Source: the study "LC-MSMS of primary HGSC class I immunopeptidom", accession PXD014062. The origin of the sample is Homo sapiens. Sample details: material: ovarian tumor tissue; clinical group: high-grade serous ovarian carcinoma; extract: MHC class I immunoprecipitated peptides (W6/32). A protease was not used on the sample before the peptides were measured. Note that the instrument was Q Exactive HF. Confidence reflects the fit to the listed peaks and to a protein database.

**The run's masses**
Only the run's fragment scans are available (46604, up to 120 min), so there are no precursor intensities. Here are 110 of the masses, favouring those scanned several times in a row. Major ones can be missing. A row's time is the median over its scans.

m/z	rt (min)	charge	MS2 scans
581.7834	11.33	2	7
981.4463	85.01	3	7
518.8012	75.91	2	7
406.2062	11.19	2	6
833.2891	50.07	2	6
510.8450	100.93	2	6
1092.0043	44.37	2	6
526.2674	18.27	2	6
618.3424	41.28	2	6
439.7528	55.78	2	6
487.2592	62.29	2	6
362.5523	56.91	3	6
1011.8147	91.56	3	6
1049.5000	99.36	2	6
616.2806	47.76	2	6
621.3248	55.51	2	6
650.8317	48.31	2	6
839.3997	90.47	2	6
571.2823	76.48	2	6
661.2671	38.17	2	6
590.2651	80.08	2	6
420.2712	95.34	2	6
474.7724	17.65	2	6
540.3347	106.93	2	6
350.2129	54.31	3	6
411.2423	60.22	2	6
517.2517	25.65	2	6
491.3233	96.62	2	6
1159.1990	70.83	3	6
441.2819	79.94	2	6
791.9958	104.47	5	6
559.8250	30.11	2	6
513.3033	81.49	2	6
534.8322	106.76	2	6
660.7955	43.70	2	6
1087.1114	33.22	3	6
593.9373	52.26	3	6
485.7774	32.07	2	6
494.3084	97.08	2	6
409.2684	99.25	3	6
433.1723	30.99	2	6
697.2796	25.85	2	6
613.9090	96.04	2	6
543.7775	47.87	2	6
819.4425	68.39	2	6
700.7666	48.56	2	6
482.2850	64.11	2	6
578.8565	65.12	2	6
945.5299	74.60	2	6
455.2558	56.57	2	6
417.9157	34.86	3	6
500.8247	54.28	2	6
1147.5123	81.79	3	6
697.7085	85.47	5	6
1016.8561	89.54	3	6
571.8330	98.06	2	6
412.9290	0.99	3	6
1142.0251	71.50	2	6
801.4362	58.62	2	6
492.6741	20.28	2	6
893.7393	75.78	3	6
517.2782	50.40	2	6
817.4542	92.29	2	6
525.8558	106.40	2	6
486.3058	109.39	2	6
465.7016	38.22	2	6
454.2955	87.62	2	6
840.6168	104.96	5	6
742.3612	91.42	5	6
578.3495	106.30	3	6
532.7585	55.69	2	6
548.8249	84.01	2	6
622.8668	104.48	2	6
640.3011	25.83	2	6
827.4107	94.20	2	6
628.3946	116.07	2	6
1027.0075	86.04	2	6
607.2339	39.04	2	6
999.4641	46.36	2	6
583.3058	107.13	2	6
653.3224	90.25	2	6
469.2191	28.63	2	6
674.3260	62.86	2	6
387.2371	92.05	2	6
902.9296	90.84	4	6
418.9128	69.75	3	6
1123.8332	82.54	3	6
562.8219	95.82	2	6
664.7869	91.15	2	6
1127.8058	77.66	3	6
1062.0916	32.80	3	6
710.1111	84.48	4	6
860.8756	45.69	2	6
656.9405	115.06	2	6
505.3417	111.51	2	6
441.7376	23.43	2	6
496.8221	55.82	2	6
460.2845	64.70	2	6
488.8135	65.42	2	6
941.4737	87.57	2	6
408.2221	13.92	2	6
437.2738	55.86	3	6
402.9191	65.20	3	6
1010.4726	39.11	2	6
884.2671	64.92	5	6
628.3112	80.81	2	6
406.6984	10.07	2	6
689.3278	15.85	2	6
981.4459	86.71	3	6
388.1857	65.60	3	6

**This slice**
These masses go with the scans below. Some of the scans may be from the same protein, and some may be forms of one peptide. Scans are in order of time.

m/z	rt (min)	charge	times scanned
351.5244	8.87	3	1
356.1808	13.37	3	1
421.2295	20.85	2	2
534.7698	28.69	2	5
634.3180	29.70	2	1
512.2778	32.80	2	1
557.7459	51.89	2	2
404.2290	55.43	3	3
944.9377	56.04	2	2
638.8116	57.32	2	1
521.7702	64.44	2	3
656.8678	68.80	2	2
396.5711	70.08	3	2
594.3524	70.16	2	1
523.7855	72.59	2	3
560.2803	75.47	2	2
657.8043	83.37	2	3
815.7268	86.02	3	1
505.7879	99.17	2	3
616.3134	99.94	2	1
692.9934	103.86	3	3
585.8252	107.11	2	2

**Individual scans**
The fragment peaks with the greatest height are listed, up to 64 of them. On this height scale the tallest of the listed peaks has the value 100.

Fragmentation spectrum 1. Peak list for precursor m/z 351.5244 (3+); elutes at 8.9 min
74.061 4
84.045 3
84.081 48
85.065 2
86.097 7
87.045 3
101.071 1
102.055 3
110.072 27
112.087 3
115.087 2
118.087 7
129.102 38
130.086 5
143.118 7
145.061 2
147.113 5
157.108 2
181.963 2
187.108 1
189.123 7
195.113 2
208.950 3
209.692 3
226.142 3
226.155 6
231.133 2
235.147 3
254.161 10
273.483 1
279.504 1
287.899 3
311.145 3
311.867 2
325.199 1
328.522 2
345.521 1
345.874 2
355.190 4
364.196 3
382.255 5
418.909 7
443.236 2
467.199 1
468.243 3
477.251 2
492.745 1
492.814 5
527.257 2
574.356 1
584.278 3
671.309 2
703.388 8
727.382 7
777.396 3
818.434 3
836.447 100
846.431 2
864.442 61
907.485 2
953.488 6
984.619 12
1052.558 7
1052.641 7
First choice: RPKSGGSGHAV 99%
From: Proliferation marker protein Ki-67 (MKI67, P46013)
Fragment ions: K-NH3 immonium at 84.081 | H immonium at 110.072 | R-NH3 immonium at 112.087 | y1 at 118.087 | y2 at 189.123 | b4-H2O 2+ at 226.142 | b4 2+ at 235.147 | b2 at 254.161 | p-H2O 3+ at 345.521 | b8-H2O 2+ at 355.190 | b8 2+ at 364.196 | b3 at 382.255 | b10 2+ at 468.243 | y6 at 527.257 | y7 at 584.278 | y8 at 671.309 | b8 at 727.382 | a9 at 836.447 | b9-H2O at 846.431 | b9 at 864.442 | p at 1052.558

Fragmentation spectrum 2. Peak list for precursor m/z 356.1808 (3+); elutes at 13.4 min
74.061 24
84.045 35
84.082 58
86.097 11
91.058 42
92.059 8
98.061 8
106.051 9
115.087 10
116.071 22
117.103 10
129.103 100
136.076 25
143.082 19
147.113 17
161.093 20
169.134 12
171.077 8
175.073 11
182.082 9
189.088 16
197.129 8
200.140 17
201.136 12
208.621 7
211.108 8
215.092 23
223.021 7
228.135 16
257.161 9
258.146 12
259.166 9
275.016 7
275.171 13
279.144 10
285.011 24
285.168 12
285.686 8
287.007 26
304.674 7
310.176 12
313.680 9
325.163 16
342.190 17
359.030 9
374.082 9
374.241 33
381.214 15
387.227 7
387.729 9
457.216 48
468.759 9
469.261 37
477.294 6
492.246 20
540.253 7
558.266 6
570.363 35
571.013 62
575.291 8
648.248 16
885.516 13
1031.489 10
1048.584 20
First choice: RQGDTQAKY 99%
From: Hepatocyte growth factor-regulated tyrosine kinase substrate (HGS, O14964)
Fragment ions: T immonium at 74.061 | Q-NH3 immonium at 84.045 | K-NH3 immonium at 84.082 | Y immonium at 136.076 | y1 at 182.082 | b2 at 285.168 | y2 at 310.176 | b3-NH3 at 325.163 | b3 at 342.190 | y3 at 381.214 | b4 at 457.216 | y4-NH3 at 492.246 | b5-H2O at 540.253 | b5 at 558.266

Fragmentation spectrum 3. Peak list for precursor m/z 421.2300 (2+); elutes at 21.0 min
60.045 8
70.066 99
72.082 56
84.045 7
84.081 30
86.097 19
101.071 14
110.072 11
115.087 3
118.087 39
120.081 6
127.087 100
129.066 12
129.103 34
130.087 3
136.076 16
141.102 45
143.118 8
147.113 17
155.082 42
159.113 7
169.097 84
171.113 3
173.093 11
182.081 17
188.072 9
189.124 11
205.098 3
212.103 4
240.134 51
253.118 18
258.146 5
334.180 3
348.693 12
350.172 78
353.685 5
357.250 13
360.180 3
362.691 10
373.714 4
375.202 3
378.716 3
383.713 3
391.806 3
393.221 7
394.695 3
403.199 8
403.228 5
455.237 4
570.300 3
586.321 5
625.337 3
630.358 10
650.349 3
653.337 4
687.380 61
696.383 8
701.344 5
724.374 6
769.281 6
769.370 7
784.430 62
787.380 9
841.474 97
First choice: GPGSRPTAV 99%
From: Interleukin-1 receptor-associated kinase 1 (IRAK1, P51617)
Fragment ions: S immonium at 60.045 | P immonium at 70.066 | V immonium at 72.082 | y1 at 118.087 | a2 at 127.087 | b2 at 155.082 | y2-H2O at 171.113 | internal TA at 173.093 | y2 at 189.124 | b3 at 212.103 | b8-H2O 2+ at 353.685 | b8 2+ at 362.691 | y8-H2O 2+ at 383.713 | b5 at 455.237 | y6 at 630.358 | b7 at 653.337 | y7 at 687.380 | a8 at 696.383 | b8 at 724.374 | y8 at 784.430

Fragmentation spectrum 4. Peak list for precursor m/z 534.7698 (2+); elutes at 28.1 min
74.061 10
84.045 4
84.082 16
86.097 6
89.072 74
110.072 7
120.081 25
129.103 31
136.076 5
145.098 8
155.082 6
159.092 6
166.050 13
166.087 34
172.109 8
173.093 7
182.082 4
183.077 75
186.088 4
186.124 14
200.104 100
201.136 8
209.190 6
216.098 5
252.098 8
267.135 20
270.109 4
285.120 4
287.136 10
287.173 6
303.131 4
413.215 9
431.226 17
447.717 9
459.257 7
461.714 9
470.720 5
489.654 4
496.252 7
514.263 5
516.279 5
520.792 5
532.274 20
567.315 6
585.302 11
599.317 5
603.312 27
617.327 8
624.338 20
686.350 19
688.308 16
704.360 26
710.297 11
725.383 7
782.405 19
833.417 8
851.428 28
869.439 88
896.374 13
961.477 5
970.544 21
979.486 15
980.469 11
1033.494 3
First choice: AQSGTGKTATF 99%
From: Eukaryotic initiation factor 4A-I (EIF4A1, P60842) (or a close relative)
Fragment ions: T immonium at 74.061 | Q-NH3 immonium at 84.045 | K-NH3 immonium at 84.082 | F immonium at 120.081 | internal TA-CO at 145.098 | internal TA-H2O at 155.082 | y1 at 166.087 | a2 at 172.109 | internal TA at 173.093 | b2-NH3 at 183.077 | internal GK at 186.124 | b2 at 200.104 | internal QS at 216.098 | y2 at 267.135 | b3-NH3 at 270.109 | b3 at 287.136 | internal TGK at 287.173 | internal SGTG at 303.131 | y5 at 567.315 | y6 at 624.338 | y7 at 725.383 | y8 at 782.405 | y9-H2O at 851.428 | y9 at 869.439 | y10-H2O at 979.486 | y10-NH3 at 980.469

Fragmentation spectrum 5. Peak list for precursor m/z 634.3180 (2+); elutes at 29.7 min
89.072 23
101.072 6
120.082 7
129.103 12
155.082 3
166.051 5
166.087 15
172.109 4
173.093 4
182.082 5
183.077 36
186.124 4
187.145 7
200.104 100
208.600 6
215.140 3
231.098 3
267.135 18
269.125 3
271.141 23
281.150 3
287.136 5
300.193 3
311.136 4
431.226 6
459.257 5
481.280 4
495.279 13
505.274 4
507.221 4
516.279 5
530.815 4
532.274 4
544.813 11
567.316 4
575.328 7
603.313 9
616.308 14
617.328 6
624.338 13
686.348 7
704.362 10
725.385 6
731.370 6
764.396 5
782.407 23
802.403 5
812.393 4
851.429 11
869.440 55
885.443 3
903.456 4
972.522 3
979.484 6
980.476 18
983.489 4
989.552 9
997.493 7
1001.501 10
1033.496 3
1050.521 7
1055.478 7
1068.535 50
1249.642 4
Compared with scan 4, the neutral mass is about 199.10 Da heavier. Recurring here: that scan's b2, y1, y2, y5, y6, y7, y8 and y9.
First choice: AQAQSGTGKTATF 99%
From: Eukaryotic initiation factor 4A-I (EIF4A1, P60842) (or a close relative)
Fragment ions: Q immonium at 101.072 | F immonium at 120.082 | internal TA-H2O at 155.082 | y1 at 166.087 | a2 at 172.109 | internal TA at 173.093 | b2-NH3 at 183.077 | internal GK at 186.124 | b2 at 200.104 | y2 at 267.135 | internal AQS-H2O at 269.125 | b3 at 271.141 | internal AQS at 287.136 | y5 at 567.316 | y6 at 624.338 | y7 at 725.385 | y8-H2O at 764.396 | y8 at 782.407 | b9-NH3 at 812.393 | y9-H2O at 851.429 | y9 at 869.440 | y10-H2O at 979.484 | y10-NH3 at 980.476 | b11-H2O at 983.489 | y10 at 997.493 | b11 at 1001.501 | y11-H2O at 1050.521 | y11 at 1068.535

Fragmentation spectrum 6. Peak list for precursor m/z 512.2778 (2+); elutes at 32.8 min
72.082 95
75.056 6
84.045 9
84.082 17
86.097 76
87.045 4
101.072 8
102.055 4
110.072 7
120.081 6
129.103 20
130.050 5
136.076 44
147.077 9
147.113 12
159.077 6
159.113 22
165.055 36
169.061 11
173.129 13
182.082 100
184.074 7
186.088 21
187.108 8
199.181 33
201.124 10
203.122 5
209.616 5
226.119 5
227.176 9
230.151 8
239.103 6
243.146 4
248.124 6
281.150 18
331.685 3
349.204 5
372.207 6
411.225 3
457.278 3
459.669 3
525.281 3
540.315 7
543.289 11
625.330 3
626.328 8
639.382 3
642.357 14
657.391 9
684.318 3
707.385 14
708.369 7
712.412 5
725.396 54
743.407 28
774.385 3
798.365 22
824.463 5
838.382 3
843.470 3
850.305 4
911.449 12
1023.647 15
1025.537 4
First choice: GQTKQVTVY 99%
From: Chromatin-remodeling ATPase INO80 (INO80, Q9ULG1)
Fragment ions: V immonium at 72.082 | Q-NH3 immonium at 84.045 | K-NH3 immonium at 84.082 | Q immonium at 101.072 | Y immonium at 136.076 | b2-NH3 at 169.061 | internal VT-CO at 173.129 | y1 at 182.082 | b2 at 186.088 | internal VT at 201.124 | internal TK at 230.151 | y2 at 281.150 | b7 2+ at 372.207 | y7-NH3 2+ at 411.225 | internal TKQV at 457.278 | b5-H2O at 525.281 | b5 at 543.289 | b6-NH3 at 625.330 | b6 at 642.357 | b7-H2O at 725.396 | b7 at 743.407 | b8-H2O at 824.463

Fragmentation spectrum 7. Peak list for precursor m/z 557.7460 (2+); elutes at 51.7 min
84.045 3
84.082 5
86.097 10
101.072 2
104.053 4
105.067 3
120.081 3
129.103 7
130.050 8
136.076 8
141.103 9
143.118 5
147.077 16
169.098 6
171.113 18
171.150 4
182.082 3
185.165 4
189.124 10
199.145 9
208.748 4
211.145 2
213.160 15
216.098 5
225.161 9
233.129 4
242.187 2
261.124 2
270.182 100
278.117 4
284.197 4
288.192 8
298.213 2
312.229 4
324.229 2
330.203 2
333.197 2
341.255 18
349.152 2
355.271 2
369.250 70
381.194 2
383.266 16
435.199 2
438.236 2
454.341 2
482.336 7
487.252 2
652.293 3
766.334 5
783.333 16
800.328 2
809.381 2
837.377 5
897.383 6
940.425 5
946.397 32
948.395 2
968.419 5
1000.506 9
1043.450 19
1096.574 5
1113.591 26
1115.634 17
First choice: APYMRSMMQ 99%
From: Ubiquilin-1 (UBQLN1, Q9UMX0) (or a close relative)
Fragment ions: Q-NH3 immonium at 84.045 | Q immonium at 101.072 | M immonium at 104.053 | y1-NH3 at 130.050 | Y immonium at 136.076 | a2 at 141.103 | y1 at 147.077 | b2 at 169.098 | y2 at 278.117 | y5 at 652.293 | internal PYMRSM at 766.334 | y6 at 783.333 | a7 at 809.381 | b7 at 837.377 | a8 at 940.425 | y7 at 946.397 | b8 at 968.419 | y8 at 1043.450

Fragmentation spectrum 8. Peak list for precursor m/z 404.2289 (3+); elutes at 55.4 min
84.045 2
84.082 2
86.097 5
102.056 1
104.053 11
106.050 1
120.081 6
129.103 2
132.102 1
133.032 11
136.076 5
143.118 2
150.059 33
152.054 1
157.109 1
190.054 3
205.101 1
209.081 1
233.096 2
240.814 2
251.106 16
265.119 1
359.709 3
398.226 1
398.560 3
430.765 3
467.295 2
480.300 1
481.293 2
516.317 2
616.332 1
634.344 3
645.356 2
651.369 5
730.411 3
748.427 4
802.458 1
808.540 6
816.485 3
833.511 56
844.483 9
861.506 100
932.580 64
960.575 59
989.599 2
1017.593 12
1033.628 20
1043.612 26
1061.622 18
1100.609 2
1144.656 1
First choice: RPRGPSPLVTM 99%
From: Serine/threonine-protein kinase SIK3 (SIK3, Q9Y2K2)
Fragment ions: L/I immonium at 86.097 | M immonium at 104.053 | y1 at 150.059 | y2-H2O at 233.096 | y2 at 251.106 | p-H2O 3+ at 398.226 | b6-NH3 at 634.344 | b6 at 651.369 | b7-H2O at 730.411 | b7 at 748.427 | a8 at 833.511 | b8-NH3 at 844.483 | b8 at 861.506 | a9 at 932.580 | b9 at 960.575 | a10 at 1033.628 | b10-H2O at 1043.612 | b10 at 1061.622

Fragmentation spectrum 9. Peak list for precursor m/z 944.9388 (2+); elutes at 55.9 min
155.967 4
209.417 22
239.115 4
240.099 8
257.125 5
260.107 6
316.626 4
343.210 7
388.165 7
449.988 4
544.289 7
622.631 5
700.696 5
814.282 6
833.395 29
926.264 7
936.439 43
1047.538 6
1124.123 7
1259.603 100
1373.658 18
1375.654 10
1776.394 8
First choice: QQMQNPDTLSAMSNPRA 99%
From: Ubiquilin-1 (UBQLN1, Q9UMX0) (or a close relative)
Fragment ions: b2-H2O at 239.115 | b2-NH3 at 240.099 | b2 at 257.125 | internal QM at 260.107 | y3 at 343.210 | b3 at 388.165 | y5 at 544.289 | y8 at 833.395 | p-NH3 2+ at 936.439 | y10 at 1047.538 | y12 at 1259.603 | y13 at 1373.658

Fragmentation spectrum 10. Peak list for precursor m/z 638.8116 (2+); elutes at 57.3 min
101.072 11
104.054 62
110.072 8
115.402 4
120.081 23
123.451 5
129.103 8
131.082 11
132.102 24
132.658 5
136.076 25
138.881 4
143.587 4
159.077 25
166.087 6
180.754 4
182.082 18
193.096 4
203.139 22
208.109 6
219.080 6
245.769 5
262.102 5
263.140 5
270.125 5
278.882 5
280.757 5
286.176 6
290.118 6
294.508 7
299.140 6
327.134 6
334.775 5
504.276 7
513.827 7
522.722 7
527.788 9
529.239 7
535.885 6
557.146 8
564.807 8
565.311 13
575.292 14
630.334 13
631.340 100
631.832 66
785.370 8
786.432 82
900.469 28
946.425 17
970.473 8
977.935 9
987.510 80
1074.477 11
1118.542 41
First choice: SAMSNPRAMQAL 99%
From: Ubiquilin-1 (UBQLN1, Q9UMX0) (or a close relative)
Fragment ions: Q immonium at 101.072 | M immonium at 104.054 | a2 at 131.082 | y1 at 132.102 | b2 at 159.077 | y2 at 203.139 | internal MS at 219.080 | b3 at 290.118 | y7 at 786.432 | y8 at 900.469 | b9 at 946.425 | y9-NH3 at 970.473 | y9 at 987.510 | b10 at 1074.477 | y10 at 1118.542

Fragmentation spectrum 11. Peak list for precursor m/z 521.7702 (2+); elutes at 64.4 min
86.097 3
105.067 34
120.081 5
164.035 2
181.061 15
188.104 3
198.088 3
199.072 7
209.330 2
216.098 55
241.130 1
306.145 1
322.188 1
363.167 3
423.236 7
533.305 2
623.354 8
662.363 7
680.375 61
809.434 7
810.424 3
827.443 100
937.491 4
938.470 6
First choice: SQFGTVTRF 99%
From: MKI67 FHA domain-interacting nucleolar phosphoprotein (NIFK, Q9BYG3)
Fragment ions: F immonium at 120.081 | a2 at 188.104 | b2-H2O at 198.088 | b2-NH3 at 199.072 | b2 at 216.098 | internal FGT at 306.145 | y2 at 322.188 | b3 at 363.167 | y3 at 423.236 | y5 at 623.354 | y6-H2O at 662.363 | y6 at 680.375 | y7-H2O at 809.434 | y7-NH3 at 810.424 | y7 at 827.443 | y8-H2O at 937.491 | y8-NH3 at 938.470

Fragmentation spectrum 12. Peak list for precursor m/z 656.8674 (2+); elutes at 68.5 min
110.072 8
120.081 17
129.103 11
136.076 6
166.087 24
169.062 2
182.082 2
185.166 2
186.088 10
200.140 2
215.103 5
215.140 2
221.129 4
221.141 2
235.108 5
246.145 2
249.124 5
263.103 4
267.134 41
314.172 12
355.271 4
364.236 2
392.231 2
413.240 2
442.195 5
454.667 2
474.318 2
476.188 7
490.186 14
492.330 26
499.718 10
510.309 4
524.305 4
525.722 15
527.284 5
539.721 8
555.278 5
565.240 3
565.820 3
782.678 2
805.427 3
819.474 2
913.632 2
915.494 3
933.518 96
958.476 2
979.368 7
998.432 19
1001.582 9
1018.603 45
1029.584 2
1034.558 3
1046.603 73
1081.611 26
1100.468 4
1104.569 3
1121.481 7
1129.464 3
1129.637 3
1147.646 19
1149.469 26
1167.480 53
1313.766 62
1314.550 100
First choice: KLIHPTENITF 99%
From: Abasic site processing protein HMCES (HMCES, Q96FZ2)
Fragment ions: H immonium at 110.072 | F immonium at 120.081 | y1 at 166.087 | y2-H2O at 249.124 | y2 at 267.134 | b3 at 355.271 | internal LIH at 364.236 | internal PTEN at 442.195 | b4-H2O at 474.318 | b4 at 492.330 | internal PTENI at 555.278 | b10-NH3 2+ at 565.820 | b7 at 819.474 | b8 at 933.518 | a9 at 1018.603 | b9-NH3 at 1029.584 | b9 at 1046.603 | b10-H2O at 1129.637 | b10 at 1147.646

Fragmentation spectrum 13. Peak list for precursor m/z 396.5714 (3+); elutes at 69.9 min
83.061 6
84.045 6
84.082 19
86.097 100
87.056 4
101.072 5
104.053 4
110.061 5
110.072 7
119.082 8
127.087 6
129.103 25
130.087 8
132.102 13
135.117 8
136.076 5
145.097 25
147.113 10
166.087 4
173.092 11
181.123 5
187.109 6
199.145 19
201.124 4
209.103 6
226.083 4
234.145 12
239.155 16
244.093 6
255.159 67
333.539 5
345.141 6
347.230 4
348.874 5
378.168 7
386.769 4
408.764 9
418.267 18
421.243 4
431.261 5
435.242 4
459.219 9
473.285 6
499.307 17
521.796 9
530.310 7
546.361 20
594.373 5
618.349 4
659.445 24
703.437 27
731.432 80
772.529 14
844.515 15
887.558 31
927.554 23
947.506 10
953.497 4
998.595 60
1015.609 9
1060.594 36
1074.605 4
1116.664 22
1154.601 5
First choice: ATQDILKALSK 99%
From: Histone-lysine N-methyltransferase MECOM (MECOM, Q03112)
Fragment ions: Q-NH3 immonium at 84.045 | K-NH3 immonium at 84.082 | L/I immonium at 86.097 | Q immonium at 101.072 | y1-H2O at 129.103 | y1-NH3 at 130.087 | a2 at 145.097 | y1 at 147.113 | b2 at 173.092 | y4-NH3 2+ at 201.124 | y2 at 234.145 | internal QD at 244.093 | internal TQD at 345.141 | y3 at 347.230 | y7 2+ at 386.769 | y4 at 418.267 | b8 2+ at 421.243 | y9-H2O 2+ at 499.307 | y5 at 546.361 | y6 at 659.445 | y7 at 772.529 | y8 at 887.558 | y9-NH3 at 998.595 | y9 at 1015.609 | y10 at 1116.664

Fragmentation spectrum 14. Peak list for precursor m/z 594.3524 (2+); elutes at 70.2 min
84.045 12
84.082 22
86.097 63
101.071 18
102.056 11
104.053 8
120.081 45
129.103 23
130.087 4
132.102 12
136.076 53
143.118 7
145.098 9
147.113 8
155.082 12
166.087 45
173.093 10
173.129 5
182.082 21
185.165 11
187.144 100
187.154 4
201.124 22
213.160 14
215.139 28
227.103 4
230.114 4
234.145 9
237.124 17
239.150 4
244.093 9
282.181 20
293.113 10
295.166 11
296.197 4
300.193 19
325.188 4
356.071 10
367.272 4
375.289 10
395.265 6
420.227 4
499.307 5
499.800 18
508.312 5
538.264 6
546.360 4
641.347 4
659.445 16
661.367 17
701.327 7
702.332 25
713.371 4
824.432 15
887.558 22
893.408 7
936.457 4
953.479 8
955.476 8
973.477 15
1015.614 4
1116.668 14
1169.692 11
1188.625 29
The same neutral mass as scan 13, in a different charge state and at about the same time. The peaks in common include scan 13's b2, y1, y2, y5, y6, y8, y9 and y10.
First choice: ATQDILKALSK 99%
From: Histone-lysine N-methyltransferase MECOM (MECOM, Q03112)
Fragment ions: Q-NH3 immonium at 84.045 | K-NH3 immonium at 84.082 | L/I immonium at 86.097 | Q immonium at 101.071 | y1-H2O at 129.103 | y1-NH3 at 130.087 | a2 at 145.098 | y1 at 147.113 | b2-H2O at 155.082 | b2 at 173.093 | y2 at 234.145 | y9-H2O 2+ at 499.307 | y9-NH3 2+ at 499.800 | y9 2+ at 508.312 | y5 at 546.360 | y6 at 659.445 | y8 at 887.558 | y9 at 1015.614 | y10 at 1116.668
Likely co-fragmented peptide: KQYIQYEAF [z=2] - y1 at 166.087 | y2 at 237.124 | b3 at 420.227 | b5 at 661.367 | b6 at 824.432 | b7 at 953.479

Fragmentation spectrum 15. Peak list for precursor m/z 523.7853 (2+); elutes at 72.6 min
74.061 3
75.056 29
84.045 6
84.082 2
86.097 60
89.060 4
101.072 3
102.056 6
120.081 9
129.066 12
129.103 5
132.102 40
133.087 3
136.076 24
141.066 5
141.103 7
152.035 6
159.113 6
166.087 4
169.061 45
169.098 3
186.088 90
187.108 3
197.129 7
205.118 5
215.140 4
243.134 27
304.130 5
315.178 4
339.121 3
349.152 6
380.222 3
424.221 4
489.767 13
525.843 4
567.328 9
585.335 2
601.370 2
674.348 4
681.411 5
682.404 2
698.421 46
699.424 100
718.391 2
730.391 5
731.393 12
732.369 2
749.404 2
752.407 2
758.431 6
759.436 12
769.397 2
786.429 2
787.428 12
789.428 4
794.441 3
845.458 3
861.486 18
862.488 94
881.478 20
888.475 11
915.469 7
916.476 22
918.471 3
First choice: GQYPRALEL 99%
From: Sorting nexin-20 (SNX20, Q7Z614)
Fragment ions: E-H2O immonium at 84.045 | L/I immonium at 86.097 | Q immonium at 101.072 | E immonium at 102.056 | y1 at 132.102 | Y immonium at 136.076 | b2-NH3 at 169.061 | b2 at 186.088 | y2-H2O at 243.134 | b3 at 349.152 | internal PRALE at 567.328 | y5 at 601.370 | y6 at 698.421 | a7 at 758.431 | b7-NH3 at 769.397 | b7 at 786.429 | y7 at 861.486 | b8 at 915.469

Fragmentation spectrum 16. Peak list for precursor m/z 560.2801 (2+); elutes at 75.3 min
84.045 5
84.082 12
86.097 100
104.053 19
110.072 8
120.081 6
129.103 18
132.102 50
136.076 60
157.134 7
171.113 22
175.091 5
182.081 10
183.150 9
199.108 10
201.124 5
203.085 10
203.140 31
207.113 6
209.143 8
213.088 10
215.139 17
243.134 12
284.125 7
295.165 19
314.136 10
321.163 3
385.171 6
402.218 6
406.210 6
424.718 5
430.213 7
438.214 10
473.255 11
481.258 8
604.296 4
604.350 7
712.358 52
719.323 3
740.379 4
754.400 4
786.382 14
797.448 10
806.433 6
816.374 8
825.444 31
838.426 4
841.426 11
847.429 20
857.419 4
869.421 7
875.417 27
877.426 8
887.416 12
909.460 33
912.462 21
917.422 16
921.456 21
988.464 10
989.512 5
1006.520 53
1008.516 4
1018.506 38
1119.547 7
First choice: TPDAMKAAMAL 99%
From: Ferritin light chain (FTL, P02792)
Fragment ions: K-NH3 immonium at 84.082 | L/I immonium at 86.097 | M immonium at 104.053 | y1 at 132.102 | a2 at 171.113 | b2 at 199.108 | y2 at 203.140 | internal PDA at 284.125 | b3 at 314.136 | b4 at 385.171 | internal AMKA at 402.218 | y6 at 604.350 | b8 at 786.382 | y8 at 806.433 | b9 at 917.422 | y9 at 921.456 | b10 at 988.464 | y10 at 1018.506

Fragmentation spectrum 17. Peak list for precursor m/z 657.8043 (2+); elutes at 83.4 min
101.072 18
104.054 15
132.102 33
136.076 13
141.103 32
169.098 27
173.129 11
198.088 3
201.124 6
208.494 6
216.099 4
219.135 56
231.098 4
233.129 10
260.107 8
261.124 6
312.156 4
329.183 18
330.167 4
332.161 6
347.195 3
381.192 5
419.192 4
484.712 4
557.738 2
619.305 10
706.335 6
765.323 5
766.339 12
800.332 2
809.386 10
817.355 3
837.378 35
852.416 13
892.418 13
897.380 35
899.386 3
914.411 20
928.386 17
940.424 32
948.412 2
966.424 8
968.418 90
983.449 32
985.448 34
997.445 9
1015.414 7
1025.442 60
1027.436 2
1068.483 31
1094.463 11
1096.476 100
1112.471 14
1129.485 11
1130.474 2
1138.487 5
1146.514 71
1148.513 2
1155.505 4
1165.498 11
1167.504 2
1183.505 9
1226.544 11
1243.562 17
Relative to scan 7, the neutral mass is about 200.12 Da heavier. The peaks in common include scan 7's b2, b7 and b8. Moved by the same mass: scan 7's y1 to 347.195 (y3 here), y5 to 852.416 (y7 here), y6 to 983.449 (y8 here), y7 to 1146.514 (y9 here), y8 to 1243.562 (y10 here).
First choice: APYMRSMMQSL 99%
From: Ubiquilin-1 (UBQLN1, Q9UMX0) (or a close relative)
Fragment ions: Q immonium at 101.072 | M immonium at 104.054 | y1 at 132.102 | Y immonium at 136.076 | a2 at 141.103 | b2 at 169.098 | internal QS-H2O at 198.088 | y2-H2O at 201.124 | internal QS at 216.099 | y2 at 219.135 | internal PY-CO at 233.129 | internal MQ at 260.107 | internal PY at 261.124 | y3-H2O at 329.183 | y3-NH3 at 330.167 | b3 at 332.161 | y3 at 347.195 | b7 2+ at 419.192 | b8 2+ at 484.712 | b5 at 619.305 | b6 at 706.335 | internal PYMRSM at 766.339 | a7 at 809.386 | b7 at 837.378 | y7 at 852.416 | a8 at 940.424 | y8-NH3 at 966.424 | b8 at 968.418 | y8 at 983.449 | a9 at 1068.483 | b9 at 1096.476 | y9-NH3 at 1129.485 | y9 at 1146.514 | b10-H2O at 1165.498 | b10 at 1183.505 | y10-NH3 at 1226.544 | y10 at 1243.562

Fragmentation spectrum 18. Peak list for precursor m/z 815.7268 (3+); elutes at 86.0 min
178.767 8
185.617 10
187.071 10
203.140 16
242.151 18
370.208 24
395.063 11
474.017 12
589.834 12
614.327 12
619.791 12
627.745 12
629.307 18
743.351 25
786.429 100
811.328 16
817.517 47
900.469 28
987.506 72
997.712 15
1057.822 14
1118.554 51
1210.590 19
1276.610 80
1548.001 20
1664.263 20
Compared with scan 10, the neutral mass is about 1168.55 Da heavier. Shared peaks include that scan's y2, y7, y8, y9 and y10.
First choice: LQQMQNPDTLSAMSNPRAMQAL 90%
From: Ubiquilin-1 (UBQLN1, Q9UMX0) (or a close relative)
Fragment ions: y2 at 203.140 | b2 at 242.151 | b3 at 370.208 | b5 at 629.307 | b6 at 743.351 | y7 at 786.429 | y8 at 900.469 | y9 at 987.506 | y10 at 1118.554 | y12 at 1276.610

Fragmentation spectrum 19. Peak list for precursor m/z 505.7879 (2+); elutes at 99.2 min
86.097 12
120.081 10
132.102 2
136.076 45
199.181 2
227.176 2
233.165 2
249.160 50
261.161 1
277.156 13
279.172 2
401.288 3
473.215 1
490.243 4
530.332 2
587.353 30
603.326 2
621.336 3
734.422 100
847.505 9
First choice: YLFGERLL 99%
From: MKI67 FHA domain-interacting nucleolar phosphoprotein (NIFK, Q9BYG3)
Fragment ions: L/I immonium at 86.097 | F immonium at 120.081 | y1 at 132.102 | Y immonium at 136.076 | y2-H2O at 227.176 | internal LF-CO at 233.165 | a2 at 249.160 | internal LF at 261.161 | b2 at 277.156 | y3 at 401.288 | internal FGER at 490.243 | y4 at 530.332 | y5 at 587.353 | y6 at 734.422 | y7 at 847.505

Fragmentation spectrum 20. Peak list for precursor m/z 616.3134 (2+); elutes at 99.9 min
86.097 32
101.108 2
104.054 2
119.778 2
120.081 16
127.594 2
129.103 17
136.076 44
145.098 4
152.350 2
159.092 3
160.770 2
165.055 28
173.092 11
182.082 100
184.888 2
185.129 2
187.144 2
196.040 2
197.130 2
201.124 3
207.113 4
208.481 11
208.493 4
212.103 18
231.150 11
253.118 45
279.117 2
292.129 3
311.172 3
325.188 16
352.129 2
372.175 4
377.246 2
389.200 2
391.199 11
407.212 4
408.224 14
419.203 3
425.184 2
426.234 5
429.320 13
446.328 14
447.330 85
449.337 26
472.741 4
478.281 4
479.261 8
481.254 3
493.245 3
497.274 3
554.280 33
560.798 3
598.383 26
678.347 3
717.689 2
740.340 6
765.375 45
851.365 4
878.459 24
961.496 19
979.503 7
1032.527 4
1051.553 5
First choice: KMFFPNLTAY 99%
From: Nucleoside diphosphate kinase homolog 5 (NME5, P56597)
Fragment ions: L/I immonium at 86.097 | a1 at 101.108 | M immonium at 104.054 | F immonium at 120.081 | Y immonium at 136.076 | internal TA-CO at 145.098 | internal TA at 173.092 | y1 at 182.082 | internal PN at 212.103 | y2 at 253.118 | internal MF at 279.117 | internal PNL at 325.188 | b3-H2O at 389.200 | b3 at 407.212 | internal PNLT at 426.234 | b8-H2O 2+ at 481.254 | internal PNLTA at 497.274 | b4 at 554.280 | y6 at 678.347 | b6 at 765.375 | b7 at 878.459 | b8-H2O at 961.496 | b8 at 979.503 | b9-H2O at 1032.527

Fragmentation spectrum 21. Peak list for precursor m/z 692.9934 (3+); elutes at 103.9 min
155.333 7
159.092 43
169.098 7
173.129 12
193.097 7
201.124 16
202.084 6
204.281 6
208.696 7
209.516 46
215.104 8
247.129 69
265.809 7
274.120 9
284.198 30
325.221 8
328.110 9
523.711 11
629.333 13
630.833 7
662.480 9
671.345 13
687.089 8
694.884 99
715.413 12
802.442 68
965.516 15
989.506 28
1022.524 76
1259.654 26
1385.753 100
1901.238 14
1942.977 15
First choice: ISWYDNEFGYSNRVVDL 90%
From: Glyceraldehyde-3-phosphate dehydrogenase (GAPDH, P04406)
Fragment ions: W immonium at 159.092 | a2 at 173.129 | b2 at 201.124 | y2 at 247.129 | y6 at 715.413 | y7 at 802.442 | y8 at 965.516 | y9 at 1022.524

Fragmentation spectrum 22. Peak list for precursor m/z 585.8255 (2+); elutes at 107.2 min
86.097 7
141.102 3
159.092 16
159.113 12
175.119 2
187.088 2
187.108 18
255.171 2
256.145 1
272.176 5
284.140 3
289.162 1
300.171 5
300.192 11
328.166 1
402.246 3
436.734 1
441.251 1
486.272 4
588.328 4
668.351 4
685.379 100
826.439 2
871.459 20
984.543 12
First choice: SVLWPWINR 99%
From: Interleukin-1 receptor-associated kinase 1 (IRAK1, P51617)
Fragment ions: L/I immonium at 86.097 | W immonium at 159.092 | a2 at 159.113 | y1 at 175.119 | b2 at 187.108 | internal WP-CO at 256.145 | internal LW-CO at 272.176 | internal WP at 284.140 | y2 at 289.162 | internal LW at 300.171 | b3 at 300.192 | y3 at 402.246 | b4 at 486.272 | y4 at 588.328 | y5-NH3 at 668.351 | y5 at 685.379 | y6 at 871.459 | y7 at 984.543

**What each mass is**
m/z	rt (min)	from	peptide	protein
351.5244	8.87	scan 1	RPKSGGSGHAV	MKI67
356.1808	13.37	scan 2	RQGDTQAKY	HGS
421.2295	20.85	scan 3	GPGSRPTAV	IRAK1
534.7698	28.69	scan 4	AQSGTGKTATF	EIF4A1 (or a close relative)
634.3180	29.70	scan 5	AQAQSGTGKTATF	EIF4A1 (or a close relative)
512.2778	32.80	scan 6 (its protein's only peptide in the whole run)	GQTKQVTVY	INO80 (rests on one peptide)
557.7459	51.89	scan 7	APYMRSMMQ	UBQLN1 (or a close relative)
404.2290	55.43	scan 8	RPRGPSPLVTM	SIK3
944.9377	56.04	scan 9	QQMQNPDTLSAMSNPRA	UBQLN1 (or a close relative)
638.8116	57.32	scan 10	SAMSNPRAMQAL	UBQLN1 (or a close relative)
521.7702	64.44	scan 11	SQFGTVTRF	NIFK
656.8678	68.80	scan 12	KLIHPTENITF	HMCES
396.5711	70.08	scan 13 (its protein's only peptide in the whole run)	ATQDILKALSK	MECOM (rests on one peptide)
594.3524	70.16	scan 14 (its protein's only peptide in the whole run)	ATQDILKALSK	MECOM (rests on one peptide)
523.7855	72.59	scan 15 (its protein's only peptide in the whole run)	GQYPRALEL	SNX20 (rests on one peptide)
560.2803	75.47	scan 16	TPDAMKAAMAL	FTL
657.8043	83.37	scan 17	APYMRSMMQSL	UBQLN1 (or a close relative)
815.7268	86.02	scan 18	LQQMQNPDTLSAMSNPRAMQAL	UBQLN1 (or a close relative)
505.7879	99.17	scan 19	YLFGERLL	NIFK
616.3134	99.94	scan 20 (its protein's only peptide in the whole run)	KMFFPNLTAY	NME5 (rests on one peptide)
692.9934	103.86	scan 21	ISWYDNEFGYSNRVVDL	GAPDH
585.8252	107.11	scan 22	SVLWPWINR	IRAK1

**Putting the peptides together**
- Scans 3 and 22: 2 peptides of Interleukin-1 receptor-associated kinase 1 (IRAK1, P51617). These scans cover residues 68-76 and 634-642 of its 712 residues.
- Scans 4 and 5: 2 peptides of Eukaryotic initiation factor 4A-I (EIF4A1, P60842). These scans cover residues 74-86 of its 406 residues. Each could also come from a close relative.
- Scans 7, 9, 10, 17 and 18: 5 peptides of Ubiquilin-1 (UBQLN1, Q9UMX0). These scans cover residues 397-407 and 442-463 of its 589 residues. Each could also come from a close relative.
- Scans 11 and 19: 2 peptides of MKI67 FHA domain-interacting nucleolar phosphoprotein (NIFK, Q9BYG3). These scans cover residues 66-74 and 109-116 of its 293 residues.